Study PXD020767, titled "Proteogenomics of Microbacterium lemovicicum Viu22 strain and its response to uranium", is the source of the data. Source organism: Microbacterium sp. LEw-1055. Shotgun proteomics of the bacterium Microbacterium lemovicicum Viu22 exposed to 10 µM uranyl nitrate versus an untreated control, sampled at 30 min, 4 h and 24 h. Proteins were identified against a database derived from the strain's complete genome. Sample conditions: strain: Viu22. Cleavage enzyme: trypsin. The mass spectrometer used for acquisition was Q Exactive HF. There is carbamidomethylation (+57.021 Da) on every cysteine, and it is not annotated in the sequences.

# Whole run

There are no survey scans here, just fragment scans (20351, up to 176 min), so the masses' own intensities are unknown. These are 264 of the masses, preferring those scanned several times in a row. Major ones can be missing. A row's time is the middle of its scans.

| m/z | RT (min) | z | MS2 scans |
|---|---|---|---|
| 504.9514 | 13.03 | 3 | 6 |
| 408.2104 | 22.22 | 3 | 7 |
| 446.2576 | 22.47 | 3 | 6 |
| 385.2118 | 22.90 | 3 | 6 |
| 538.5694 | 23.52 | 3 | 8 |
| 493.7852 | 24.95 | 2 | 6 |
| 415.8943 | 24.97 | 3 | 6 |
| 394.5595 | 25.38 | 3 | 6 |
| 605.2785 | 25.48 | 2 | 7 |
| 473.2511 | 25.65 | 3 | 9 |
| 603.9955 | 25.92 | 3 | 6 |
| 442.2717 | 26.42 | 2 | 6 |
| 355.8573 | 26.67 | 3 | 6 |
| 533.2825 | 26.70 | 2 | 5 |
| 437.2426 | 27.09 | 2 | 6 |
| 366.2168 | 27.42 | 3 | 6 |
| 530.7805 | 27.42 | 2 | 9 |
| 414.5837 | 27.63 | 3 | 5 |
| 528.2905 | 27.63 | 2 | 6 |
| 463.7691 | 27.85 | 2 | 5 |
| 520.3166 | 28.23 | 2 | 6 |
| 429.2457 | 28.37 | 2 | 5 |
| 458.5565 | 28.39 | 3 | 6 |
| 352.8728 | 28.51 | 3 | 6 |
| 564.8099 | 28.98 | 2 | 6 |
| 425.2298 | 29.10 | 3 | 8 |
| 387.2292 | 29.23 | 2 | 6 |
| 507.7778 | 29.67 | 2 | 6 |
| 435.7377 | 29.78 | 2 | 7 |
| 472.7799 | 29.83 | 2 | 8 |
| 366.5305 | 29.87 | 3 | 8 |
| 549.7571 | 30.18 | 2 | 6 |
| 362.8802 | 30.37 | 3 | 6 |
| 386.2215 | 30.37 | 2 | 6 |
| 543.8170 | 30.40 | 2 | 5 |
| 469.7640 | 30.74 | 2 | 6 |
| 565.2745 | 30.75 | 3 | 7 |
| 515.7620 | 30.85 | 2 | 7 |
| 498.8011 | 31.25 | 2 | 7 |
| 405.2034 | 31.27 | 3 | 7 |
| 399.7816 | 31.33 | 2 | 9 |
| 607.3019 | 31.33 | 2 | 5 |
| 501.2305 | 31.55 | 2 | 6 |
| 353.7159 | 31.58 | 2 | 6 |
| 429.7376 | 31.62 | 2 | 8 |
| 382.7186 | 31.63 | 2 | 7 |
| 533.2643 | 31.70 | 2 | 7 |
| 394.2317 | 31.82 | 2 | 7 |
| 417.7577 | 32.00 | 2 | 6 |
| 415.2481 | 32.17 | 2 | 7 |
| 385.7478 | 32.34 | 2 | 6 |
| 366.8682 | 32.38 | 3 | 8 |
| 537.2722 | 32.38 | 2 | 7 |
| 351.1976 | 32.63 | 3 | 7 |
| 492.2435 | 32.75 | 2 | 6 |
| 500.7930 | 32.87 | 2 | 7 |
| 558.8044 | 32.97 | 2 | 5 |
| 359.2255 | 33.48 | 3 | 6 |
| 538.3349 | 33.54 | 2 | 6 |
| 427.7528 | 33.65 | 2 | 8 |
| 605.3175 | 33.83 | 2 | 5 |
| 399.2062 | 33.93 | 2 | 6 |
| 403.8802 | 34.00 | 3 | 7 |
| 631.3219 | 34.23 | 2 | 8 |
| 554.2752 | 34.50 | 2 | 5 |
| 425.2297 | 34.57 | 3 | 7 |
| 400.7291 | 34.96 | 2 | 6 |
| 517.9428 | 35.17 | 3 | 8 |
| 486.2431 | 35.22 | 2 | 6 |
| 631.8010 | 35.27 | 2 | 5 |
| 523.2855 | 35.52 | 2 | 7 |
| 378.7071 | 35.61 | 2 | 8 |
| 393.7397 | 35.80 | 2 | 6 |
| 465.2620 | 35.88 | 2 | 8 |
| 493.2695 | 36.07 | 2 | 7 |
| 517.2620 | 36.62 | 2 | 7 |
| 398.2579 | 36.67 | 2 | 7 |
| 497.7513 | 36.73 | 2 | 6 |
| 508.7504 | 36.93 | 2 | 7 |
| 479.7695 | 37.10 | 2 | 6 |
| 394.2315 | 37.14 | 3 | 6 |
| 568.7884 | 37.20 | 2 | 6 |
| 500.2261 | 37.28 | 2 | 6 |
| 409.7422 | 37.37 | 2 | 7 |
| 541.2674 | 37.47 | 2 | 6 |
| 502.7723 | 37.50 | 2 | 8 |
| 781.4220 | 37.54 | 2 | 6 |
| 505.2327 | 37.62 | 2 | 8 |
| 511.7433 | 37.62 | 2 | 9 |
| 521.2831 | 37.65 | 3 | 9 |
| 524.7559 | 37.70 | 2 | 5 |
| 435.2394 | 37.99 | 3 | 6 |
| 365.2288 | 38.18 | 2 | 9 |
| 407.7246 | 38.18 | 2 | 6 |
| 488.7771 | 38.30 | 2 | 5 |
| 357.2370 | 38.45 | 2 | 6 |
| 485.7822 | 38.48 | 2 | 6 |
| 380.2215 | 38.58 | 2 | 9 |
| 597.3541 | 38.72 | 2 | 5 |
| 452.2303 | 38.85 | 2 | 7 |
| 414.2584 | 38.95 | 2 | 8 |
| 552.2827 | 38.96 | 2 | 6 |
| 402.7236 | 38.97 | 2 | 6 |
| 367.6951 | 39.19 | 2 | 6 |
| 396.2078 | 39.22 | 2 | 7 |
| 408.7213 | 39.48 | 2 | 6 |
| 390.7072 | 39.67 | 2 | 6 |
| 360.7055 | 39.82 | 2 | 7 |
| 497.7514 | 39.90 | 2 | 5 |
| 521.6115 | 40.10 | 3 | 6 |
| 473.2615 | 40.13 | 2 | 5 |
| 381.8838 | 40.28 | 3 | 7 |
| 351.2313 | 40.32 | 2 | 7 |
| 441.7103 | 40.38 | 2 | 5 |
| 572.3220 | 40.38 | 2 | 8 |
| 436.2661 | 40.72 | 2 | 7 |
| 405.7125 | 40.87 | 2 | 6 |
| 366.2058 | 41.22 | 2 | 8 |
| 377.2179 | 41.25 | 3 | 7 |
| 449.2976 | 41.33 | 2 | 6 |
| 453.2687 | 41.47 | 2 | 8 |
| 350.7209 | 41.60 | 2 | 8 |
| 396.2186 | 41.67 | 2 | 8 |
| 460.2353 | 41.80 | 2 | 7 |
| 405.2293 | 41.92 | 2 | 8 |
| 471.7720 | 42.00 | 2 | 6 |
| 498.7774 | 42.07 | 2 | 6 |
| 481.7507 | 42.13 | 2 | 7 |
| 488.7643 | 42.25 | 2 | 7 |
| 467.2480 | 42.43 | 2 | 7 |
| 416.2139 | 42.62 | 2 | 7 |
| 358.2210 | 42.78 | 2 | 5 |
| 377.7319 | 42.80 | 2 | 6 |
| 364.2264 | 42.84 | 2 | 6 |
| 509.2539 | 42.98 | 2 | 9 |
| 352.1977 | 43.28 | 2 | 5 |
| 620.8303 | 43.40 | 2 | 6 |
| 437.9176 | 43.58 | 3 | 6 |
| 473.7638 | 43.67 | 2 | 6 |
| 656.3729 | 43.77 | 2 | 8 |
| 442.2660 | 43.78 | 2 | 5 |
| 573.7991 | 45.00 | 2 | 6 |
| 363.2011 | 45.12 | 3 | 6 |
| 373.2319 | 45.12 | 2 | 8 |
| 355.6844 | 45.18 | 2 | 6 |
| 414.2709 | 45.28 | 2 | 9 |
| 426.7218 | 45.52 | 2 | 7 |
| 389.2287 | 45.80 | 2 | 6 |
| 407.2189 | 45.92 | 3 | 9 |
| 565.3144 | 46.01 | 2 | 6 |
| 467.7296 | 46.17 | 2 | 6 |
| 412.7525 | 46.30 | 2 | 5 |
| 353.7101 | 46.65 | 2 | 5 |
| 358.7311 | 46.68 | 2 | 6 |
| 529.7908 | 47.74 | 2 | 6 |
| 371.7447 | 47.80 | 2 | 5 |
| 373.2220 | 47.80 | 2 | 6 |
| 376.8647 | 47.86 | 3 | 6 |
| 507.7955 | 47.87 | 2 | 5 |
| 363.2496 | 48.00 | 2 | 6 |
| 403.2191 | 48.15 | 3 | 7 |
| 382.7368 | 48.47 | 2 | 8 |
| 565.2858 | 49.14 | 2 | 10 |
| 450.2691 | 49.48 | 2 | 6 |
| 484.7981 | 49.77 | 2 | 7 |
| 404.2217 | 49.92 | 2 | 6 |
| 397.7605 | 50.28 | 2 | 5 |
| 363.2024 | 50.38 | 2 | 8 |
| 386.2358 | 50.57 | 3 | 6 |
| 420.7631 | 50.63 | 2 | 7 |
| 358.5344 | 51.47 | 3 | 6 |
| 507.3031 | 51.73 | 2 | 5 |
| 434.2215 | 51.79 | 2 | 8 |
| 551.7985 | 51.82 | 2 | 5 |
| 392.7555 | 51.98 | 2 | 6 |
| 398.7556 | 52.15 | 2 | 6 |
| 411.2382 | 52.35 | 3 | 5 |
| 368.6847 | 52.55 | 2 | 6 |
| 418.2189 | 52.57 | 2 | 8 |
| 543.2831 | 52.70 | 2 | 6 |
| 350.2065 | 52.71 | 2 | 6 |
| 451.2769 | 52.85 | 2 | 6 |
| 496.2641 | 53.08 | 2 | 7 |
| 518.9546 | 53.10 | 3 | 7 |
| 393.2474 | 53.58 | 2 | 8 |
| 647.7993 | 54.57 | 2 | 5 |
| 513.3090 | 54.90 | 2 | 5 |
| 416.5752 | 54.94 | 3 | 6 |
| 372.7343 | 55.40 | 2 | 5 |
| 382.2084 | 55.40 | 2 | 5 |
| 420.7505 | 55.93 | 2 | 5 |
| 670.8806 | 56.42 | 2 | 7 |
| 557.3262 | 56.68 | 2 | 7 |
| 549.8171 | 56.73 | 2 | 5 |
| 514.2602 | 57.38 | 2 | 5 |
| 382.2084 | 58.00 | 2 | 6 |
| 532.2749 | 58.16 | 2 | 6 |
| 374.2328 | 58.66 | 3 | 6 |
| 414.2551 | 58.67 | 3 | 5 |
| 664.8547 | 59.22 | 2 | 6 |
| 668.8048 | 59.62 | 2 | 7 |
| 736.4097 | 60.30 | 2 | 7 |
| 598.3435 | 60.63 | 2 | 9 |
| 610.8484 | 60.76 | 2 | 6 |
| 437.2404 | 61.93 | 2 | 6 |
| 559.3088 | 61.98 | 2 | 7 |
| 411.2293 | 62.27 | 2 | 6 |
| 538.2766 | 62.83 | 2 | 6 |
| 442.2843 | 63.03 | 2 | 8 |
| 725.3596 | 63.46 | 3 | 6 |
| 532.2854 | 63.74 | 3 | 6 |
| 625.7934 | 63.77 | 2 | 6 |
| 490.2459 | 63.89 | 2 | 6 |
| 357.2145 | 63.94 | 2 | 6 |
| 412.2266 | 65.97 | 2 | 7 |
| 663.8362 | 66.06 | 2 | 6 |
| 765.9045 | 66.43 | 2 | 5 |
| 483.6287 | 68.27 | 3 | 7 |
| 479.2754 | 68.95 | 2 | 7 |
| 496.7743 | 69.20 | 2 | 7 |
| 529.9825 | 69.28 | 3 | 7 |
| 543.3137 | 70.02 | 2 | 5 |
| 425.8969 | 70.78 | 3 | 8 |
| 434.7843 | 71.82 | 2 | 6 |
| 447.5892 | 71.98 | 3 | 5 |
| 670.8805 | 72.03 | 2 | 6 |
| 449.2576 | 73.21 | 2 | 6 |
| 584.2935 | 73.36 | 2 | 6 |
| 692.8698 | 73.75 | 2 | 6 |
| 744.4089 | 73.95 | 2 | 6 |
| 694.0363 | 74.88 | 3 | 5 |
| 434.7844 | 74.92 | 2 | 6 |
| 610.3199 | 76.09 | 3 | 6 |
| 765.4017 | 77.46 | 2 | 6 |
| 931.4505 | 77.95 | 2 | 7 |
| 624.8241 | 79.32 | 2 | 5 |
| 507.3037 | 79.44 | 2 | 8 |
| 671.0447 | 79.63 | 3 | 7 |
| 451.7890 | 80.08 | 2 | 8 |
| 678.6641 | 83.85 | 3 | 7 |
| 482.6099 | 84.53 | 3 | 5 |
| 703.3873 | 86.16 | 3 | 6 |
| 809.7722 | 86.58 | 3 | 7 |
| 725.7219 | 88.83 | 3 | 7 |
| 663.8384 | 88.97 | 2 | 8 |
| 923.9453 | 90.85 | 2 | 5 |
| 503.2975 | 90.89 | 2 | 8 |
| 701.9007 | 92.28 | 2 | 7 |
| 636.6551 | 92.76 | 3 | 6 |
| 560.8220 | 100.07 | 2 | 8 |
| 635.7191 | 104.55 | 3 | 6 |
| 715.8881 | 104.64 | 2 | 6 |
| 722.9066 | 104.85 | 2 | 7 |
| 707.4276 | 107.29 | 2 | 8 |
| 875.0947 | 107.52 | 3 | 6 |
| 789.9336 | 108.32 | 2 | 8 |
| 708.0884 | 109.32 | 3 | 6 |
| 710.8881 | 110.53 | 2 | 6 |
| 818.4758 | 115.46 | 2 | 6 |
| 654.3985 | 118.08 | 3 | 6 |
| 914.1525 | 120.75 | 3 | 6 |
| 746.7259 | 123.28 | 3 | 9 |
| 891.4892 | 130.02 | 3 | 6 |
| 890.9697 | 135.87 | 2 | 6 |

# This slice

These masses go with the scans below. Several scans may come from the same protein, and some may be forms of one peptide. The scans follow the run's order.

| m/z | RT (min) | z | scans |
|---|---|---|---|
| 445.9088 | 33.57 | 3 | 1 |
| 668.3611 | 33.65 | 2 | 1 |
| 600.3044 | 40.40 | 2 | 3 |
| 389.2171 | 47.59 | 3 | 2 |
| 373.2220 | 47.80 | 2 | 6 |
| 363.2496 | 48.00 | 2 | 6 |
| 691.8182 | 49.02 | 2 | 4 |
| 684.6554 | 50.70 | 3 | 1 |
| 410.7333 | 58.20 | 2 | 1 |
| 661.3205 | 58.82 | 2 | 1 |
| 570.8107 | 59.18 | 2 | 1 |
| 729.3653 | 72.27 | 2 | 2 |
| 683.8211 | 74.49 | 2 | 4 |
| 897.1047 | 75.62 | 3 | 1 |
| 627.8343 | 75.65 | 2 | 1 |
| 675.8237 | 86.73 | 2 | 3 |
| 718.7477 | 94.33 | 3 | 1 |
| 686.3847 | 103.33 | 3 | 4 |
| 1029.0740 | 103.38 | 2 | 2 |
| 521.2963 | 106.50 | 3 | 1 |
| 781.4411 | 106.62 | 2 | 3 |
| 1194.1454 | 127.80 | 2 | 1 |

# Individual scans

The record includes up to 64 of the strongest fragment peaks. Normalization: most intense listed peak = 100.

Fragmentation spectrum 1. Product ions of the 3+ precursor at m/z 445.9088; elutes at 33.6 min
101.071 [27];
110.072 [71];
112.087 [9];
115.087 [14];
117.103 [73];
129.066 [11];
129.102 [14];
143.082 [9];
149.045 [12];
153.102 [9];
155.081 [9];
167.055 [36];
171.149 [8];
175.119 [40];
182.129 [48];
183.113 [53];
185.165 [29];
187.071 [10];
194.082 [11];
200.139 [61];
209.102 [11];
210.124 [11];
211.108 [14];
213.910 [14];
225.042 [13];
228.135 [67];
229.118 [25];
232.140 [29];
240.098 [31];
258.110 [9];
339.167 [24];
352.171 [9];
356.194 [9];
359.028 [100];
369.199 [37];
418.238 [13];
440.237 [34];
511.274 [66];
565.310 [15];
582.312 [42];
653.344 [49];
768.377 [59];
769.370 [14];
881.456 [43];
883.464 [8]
Putative peptide: VQQVLDAAAAHGR
Chance of being right: 99%
Identified fragments:
110.072,H immonium
228.135,b2
511.274,y5
200.139,a2
768.377,y8
653.344,y7
881.456,y9
582.312,y6
175.119,y1
369.199,y3
440.237,y4
232.140,y2
101.071,Q immonium
229.118,internal-LD
339.167,b3-NH3
115.087,internal-AA-CO
211.108,b2-NH3
209.102,internal-AH
210.124,b2-H2O
187.071,internal-DA
356.194,b3
112.087,R-NH3 immonium
143.082,internal-AA
352.171,y3-NH3
258.110,internal-DAA

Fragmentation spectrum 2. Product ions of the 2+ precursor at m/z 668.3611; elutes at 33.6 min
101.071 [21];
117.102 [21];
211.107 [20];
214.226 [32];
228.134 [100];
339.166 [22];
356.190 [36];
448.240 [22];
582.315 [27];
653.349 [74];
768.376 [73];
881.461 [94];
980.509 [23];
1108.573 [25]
Same neutral mass as scan 1, at another charge and at about the same time. Recurring here: that scan's b2, b3, y6, y7, y8 and y9.
Putative peptide: VQQVLDAAAAHGR
Chance of being right: 99%
Identified fragments:
228.134,b2
881.461,y9
653.349,y7
768.376,y8
356.190,b3
582.315,y6
1108.573,y11
980.509,y10
339.166,b3-NH3
101.071,Q immonium
211.107,b2-NH3

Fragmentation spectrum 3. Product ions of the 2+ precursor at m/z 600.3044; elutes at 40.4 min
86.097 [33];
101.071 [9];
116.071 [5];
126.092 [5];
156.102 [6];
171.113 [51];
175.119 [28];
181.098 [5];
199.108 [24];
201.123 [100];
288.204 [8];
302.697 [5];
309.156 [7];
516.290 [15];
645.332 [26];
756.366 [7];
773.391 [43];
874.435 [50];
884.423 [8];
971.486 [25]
Putative peptide: DLPTQENNIR
Chance of being right: 99%
Identified fragments:
201.123,a2
171.113,internal-PT-CO
874.435,y7
773.391,y6
86.097,L/I immonium
175.119,y1
645.332,y5
971.486,y8
199.108,internal-PT
516.290,y4
101.071,Q immonium
288.204,y2
756.366,y6-NH3
181.098,internal-PT-H2O

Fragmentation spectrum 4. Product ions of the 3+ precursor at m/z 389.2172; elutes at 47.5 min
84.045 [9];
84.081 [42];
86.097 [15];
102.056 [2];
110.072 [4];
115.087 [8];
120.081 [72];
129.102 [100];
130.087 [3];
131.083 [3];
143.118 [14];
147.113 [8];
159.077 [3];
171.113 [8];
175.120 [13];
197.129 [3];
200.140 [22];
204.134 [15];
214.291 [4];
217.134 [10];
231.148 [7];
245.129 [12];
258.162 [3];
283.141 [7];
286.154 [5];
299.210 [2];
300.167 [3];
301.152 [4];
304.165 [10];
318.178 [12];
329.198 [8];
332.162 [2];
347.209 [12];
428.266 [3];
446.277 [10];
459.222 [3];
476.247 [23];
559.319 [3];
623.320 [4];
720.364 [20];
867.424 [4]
Putative peptide: VAKFPFSANGK
Chance of being right: 99%
Identified fragments:
129.102,y1-H2O
120.081,F immonium
84.081,K-NH3 immonium
476.247,y5
720.364,y7
204.134,y2
143.118,a2
318.178,y3
347.209,internal-AKF
446.277,b4
171.113,b2
147.113,y1
301.152,y3-NH3
623.320,y6
867.424,y8
428.266,b4-H2O
130.087,y1-NH3
300.167,y3-H2O
459.222,y5-NH3
299.210,b3
332.162,internal-PFS

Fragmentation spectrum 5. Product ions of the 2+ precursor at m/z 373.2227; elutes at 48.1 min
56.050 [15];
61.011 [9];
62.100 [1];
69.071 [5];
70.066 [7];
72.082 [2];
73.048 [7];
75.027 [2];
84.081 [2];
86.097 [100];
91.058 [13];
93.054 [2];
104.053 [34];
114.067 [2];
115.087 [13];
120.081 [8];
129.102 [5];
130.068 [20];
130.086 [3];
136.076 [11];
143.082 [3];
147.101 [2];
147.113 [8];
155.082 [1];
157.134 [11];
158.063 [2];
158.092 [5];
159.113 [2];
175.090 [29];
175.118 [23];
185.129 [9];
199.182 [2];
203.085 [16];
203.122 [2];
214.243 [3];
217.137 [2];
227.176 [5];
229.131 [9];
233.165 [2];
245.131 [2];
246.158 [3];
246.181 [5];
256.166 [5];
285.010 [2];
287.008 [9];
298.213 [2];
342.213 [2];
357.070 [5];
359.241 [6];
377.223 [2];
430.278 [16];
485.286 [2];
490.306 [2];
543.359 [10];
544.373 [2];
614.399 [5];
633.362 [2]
Putative peptide: MAIAIAR
Chance of being right: 99%
Identified fragments:
86.097,L/I immonium
104.053,M immonium
175.090,a2
175.118,y1
430.278,y4
203.085,b2
157.134,internal-AI-CO
543.359,y5
229.131,y2-NH3
185.129,internal-AI
359.241,y3
256.166,internal-AIA
158.092,y1-NH3
614.399,y6
246.158,y2
298.213,internal-IAI
342.213,y3-NH3

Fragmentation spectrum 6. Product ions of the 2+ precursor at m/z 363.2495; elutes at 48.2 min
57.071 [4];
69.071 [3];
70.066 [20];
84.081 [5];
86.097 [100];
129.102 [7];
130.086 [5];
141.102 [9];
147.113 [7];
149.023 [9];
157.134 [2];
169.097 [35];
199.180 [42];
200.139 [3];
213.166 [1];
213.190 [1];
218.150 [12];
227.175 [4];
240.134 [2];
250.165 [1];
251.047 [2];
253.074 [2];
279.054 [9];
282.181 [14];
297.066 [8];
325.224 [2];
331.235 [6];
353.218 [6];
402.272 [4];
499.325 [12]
Putative peptide: LIPAIAK
Chance of being right: 99%
Identified fragments:
86.097,L/I immonium
199.180,a2
169.097,internal-PA
70.066,P immonium
282.181,internal-IPA
499.325,y5
218.150,y2
141.102,internal-PA-CO
129.102,y1-H2O
147.113,y1
331.235,y3
353.218,internal-PAIA
130.086,y1-NH3
84.081,K-NH3 immonium
402.272,y4
227.175,b2
200.139,y2-H2O
250.165,y5^2

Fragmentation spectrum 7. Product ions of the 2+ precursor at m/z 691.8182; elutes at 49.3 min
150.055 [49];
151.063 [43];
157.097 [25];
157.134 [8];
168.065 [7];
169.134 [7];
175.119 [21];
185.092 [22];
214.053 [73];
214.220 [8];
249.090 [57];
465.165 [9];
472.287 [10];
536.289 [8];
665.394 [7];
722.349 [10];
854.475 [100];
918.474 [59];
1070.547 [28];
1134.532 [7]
Putative peptide: TM(ox)TDPVADM(ox)LTR
Chance of being right: 90%
Identified fragments:
854.475,y8-CH4SO
918.474,y8
249.090,b2
1070.547,y10-CH4SO
185.092,b2-CH4SO
175.119,y1
472.287,y4-CH4SO
722.349,y6
465.165,b4
536.289,y4
1134.532,y10

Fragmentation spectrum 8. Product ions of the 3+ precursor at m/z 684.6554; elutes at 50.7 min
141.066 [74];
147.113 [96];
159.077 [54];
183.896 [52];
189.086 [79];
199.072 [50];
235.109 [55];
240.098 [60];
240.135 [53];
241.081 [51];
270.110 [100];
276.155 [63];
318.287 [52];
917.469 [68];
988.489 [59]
Putative peptide: ASEEQDFEKAAGLRDEEK
Chance of being right: 90%
Identified fragments:
270.110,b3-H2O
147.113,y1
141.066,b2-H2O
917.469,y8
276.155,y2
988.489,y9
159.077,b2

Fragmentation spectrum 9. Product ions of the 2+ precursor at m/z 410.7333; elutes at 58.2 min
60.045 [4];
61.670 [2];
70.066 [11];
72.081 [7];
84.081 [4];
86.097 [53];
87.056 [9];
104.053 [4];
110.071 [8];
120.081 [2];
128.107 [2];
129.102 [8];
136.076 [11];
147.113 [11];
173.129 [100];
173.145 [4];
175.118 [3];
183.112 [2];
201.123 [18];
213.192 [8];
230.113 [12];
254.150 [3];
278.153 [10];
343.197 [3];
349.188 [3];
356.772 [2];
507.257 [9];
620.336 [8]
Putative peptide: SLLSAAMK
Chance of being right: 99%
Identified fragments:
173.129,a2
86.097,L/I immonium
201.123,b2
230.113,internal-SAA
147.113,y1
278.153,y2
507.257,y5
129.102,y1-H2O
620.336,y6
104.053,M immonium
60.045,a1
84.081,K-NH3 immonium
349.188,y3
343.197,internal-LSAA
183.112,b2-H2O

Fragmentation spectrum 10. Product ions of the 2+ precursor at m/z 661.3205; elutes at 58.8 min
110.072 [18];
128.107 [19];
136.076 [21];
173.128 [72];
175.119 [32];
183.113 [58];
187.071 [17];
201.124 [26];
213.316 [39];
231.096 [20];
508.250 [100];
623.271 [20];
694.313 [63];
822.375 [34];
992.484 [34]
Putative peptide: VTEGLQADFGER
Chance of being right: 99%
Identified fragments:
508.250,y4
173.128,a2
694.313,y6
183.113,b2-H2O
822.375,y7
992.484,y9
175.119,y1
201.124,b2
623.271,y5
231.096,internal-TE
187.071,internal-EG

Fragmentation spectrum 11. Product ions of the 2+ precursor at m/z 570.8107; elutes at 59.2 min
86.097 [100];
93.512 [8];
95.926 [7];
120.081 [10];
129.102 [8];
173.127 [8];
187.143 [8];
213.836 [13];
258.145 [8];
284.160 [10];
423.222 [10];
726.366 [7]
Putative peptide: LSTLTTTFEK
Chance of being right: 60%
Also possible: anything else (40%)
Identified fragments:
86.097,L/I immonium
120.081,F immonium
284.160,b3-H2O
423.222,y3
129.102,y1-H2O
173.127,a2
258.145,y2-H2O
726.366,y6

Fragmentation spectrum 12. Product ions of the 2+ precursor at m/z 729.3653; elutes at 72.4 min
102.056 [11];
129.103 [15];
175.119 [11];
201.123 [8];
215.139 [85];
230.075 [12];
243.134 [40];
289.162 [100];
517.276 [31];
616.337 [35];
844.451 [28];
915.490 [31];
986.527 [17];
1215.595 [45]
Putative peptide: LEGGDAADIVIDGGR
Chance of being right: 99%
Identified fragments:
289.162,y3
215.139,a2
1215.595,y13
243.134,b2
616.337,y6
517.276,y5
915.490,y9
844.451,y8
986.527,y10
230.075,internal-GGD
102.056,E immonium
175.119,y1

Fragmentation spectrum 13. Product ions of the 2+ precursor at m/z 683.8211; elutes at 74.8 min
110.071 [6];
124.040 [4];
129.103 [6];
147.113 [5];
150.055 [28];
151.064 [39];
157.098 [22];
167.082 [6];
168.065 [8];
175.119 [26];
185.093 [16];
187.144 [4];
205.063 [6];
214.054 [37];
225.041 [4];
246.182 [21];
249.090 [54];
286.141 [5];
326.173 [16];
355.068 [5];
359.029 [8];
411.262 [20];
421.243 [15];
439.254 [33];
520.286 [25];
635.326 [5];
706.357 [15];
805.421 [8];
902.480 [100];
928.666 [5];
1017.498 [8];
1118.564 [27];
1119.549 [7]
Against scan 7, this peptide measures about 15.99 Da lighter. The peaks in common include scan 7's b2 and y1. Moved by the same mass: that scan's y4 to 520.286, y6 to 706.357, y8 to 902.480.
Putative peptide: TM(ox)TDPVADMLTR
Chance of being right: 99%
Identified fragments:
902.480,y8
249.090,b2
1118.564,y10
175.119,y1
520.286,y4
185.093,b2-CH4SO
706.357,y6
1017.498,y9
805.421,y7
635.326,y5
286.141,b3-CH4SO

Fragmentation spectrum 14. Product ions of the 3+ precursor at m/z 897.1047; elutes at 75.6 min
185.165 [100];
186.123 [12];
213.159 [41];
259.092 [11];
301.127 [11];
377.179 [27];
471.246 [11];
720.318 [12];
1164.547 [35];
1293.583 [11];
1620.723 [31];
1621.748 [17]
Putative peptide: VIEEIGKYHPTEEPSFIEVDSDR
Chance of being right: 90%
Identified fragments:
185.165,a2
213.159,b2
1164.547,y10
1620.723,y14
377.179,y3
186.123,internal-GK
720.318,y6
301.127,internal-YH
1293.583,y11
259.092,internal-EE
471.246,b4

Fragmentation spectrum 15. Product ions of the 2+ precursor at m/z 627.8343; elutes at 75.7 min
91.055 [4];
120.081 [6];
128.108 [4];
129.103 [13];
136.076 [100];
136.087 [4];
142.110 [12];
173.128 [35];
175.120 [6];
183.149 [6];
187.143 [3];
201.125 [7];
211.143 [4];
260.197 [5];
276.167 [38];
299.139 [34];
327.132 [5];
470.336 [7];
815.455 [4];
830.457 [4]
Putative peptide: no reliable match

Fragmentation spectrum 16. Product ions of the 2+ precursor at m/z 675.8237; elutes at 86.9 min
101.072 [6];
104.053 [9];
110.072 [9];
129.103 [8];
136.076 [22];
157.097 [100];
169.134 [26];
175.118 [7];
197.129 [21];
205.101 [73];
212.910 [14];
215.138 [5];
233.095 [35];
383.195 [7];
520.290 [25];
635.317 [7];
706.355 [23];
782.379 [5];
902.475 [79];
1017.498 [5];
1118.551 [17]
Against scan 13, the neutral mass is about 15.99 Da lighter. Recurring here: scan 13's y1, y4, y5, y6, y8, y9 and y10. Shifted by that mass: that scan's b2 to 233.095.
Putative peptide: TMTDPVADMLTR
Chance of being right: 99%
Identified fragments:
902.475,y8
205.101,a2
233.095,b2
169.134,internal-PV-CO
520.290,y4
706.355,y6
197.129,internal-PV
1118.551,y10
104.053,M immonium
635.317,y5
175.118,y1
383.195,internal-DPVA
1017.498,y9
215.138,internal-LT

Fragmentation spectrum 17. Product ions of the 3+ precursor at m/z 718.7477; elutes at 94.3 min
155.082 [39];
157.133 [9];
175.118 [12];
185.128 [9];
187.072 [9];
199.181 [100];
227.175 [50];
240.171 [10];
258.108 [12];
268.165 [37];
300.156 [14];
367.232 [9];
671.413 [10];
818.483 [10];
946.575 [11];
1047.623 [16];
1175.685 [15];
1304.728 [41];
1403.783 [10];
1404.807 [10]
Putative peptide: LLADAPGLVEQTKFNVVLAR
Chance of being right: 90%
Identified fragments:
199.181,a2
227.175,b2
1304.728,y11
155.082,internal-PG
268.165,internal-PGL
1047.623,y9
1175.685,y10
300.156,internal-LAD
258.108,internal-EQ
175.118,y1
946.575,y8
1403.783,y12
671.413,y6
818.483,y7
185.128,internal-LA
367.232,internal-PGLV
157.133,internal-LA-CO

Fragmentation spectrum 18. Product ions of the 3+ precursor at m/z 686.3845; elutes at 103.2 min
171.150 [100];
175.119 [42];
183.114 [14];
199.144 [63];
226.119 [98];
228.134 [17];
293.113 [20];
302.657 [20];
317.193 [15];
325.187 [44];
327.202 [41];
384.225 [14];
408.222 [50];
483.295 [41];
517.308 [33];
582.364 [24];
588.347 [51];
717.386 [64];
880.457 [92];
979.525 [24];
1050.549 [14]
Putative peptide: VVAGVGVPQVTAVYEASLAAR
Chance of being right: 99%
Identified fragments:
171.150,a2
226.119,internal-PQ
880.457,y8
717.386,y7
199.144,b2
588.347,y6
325.187,internal-VPQ
175.119,y1
327.202,b4
483.295,b6
517.308,y5
979.525,y9
582.364,b7
293.113,internal-YE
228.134,internal-QV
317.193,y3
1050.549,y10

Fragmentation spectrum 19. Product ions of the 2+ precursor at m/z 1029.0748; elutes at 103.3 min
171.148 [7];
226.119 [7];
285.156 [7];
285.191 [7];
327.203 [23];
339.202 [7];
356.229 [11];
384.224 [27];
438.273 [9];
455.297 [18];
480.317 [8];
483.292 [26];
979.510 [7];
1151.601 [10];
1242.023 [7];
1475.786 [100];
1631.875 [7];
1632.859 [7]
Putative peptide: VVAGVGVPQVTAVYEASLAAR
Chance of being right: 90%
Identified fragments:
1475.786,y14
483.292,b6
327.203,b4
455.297,a6
1151.601,y11
1631.875,y16
171.148,a2
285.156,internal-AGVG
226.119,internal-PQ

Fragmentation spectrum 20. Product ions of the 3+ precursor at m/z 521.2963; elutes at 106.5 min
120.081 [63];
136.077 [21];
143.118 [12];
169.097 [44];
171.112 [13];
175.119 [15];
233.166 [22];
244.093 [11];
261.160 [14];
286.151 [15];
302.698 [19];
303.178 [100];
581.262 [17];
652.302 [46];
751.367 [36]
Putative peptide: LFAVLPAVVAYDQR
Chance of being right: 90%
Identified fragments:
303.178,y2
120.081,F immonium
652.302,y5
169.097,internal-PA
751.367,y6
233.166,a2
136.077,Y immonium
581.262,y4
175.119,y1
286.151,y2-NH3
261.160,b2
171.112,internal-AV
143.118,internal-AV-CO
244.093,internal-DQ

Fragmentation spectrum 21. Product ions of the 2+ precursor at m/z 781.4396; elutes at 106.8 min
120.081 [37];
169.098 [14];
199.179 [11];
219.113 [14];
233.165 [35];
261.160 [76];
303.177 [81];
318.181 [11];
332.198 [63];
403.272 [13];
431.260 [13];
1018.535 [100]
Putative peptide: LFAVLPAVVAYDQR
Chance of being right: 90%
Identified fragments:
1018.535,y9
303.177,y2
261.160,b2
332.198,b3
120.081,F immonium
233.165,a2
219.113,internal-FA
169.098,internal-PA
403.272,a4
431.260,b4
318.181,internal-FAV

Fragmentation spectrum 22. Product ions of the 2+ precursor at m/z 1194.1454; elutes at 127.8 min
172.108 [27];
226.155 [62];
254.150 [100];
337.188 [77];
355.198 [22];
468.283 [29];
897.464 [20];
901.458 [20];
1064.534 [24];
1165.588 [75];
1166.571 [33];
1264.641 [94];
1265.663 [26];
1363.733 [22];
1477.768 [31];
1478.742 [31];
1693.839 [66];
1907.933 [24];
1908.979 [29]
Putative peptide: LLPGVTLSENVVTYEEQILNR
Chance of being right: 90%
Identified fragments:
254.150,internal-PGV
1264.641,y10
1165.588,y9
1693.839,y14
1477.768,y12
468.283,internal-PGVTL
1907.933,y16
1064.534,y8
355.198,internal-PGVT
1363.733,y11
901.458,y7

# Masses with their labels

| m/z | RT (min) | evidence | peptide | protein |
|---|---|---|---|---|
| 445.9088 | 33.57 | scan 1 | VQQVLDAAAAHGR | - |
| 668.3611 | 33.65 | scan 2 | VQQVLDAAAAHGR | - |
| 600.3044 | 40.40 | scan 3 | DLPTQENNIR | - |
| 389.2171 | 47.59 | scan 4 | VAKFPFSANGK | Dihydrolipoyl dehydrogenase (A0A147F9Q8) |
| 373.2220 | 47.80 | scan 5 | MAIAIAR | guaB |
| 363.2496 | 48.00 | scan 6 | LIPAIAK | - |
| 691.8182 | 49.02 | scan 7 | TM(ox)TDPVADM(ox)LTR | rpsH |
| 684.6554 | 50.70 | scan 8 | ASEEQDFEKAAGLRDEEK | - |
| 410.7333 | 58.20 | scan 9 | SLLSAAMK | - |
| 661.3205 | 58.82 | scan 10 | VTEGLQADFGER | - |
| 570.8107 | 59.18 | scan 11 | LSTLTTTFEK (uncertain) | - |
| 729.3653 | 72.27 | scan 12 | LEGGDAADIVIDGGR | - |
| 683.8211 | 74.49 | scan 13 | TM(ox)TDPVADMLTR | rpsH |
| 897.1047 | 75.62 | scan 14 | VIEEIGKYHPTEEPSFIEVDSDR | rpsP |
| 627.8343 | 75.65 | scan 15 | unknown | - |
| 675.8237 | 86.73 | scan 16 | TMTDPVADMLTR | rpsH |
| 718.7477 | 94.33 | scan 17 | LLADAPGLVEQTKFNVVLAR | - |
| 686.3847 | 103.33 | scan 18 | VVAGVGVPQVTAVYEASLAAR | a variant or close relative of guaB |
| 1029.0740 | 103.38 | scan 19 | VVAGVGVPQVTAVYEASLAAR | a variant or close relative of guaB |
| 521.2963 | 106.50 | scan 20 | LFAVLPAVVAYDQR | - |
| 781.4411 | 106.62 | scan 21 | LFAVLPAVVAYDQR | - |
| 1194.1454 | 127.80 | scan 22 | LLPGVTLSENVVTYEEQILNR | Dihydrolipoyl dehydrogenase (A0A147F9Q8) |

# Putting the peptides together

- Scans 4 and 22: 2 peptides of Dihydrolipoyl dehydrogenase (RSA3_05785, A0A147F9Q8, Microbacterium testaceum). These scans cover residues 148-168 and 375-385 of its 465 residues.
- Scans 5, 18 and 19: 2 peptides of Inosine-5'-monophosphate dehydrogenase (guaB, A0A147F0E8, Microbacterium testaceum) or of its close relatives.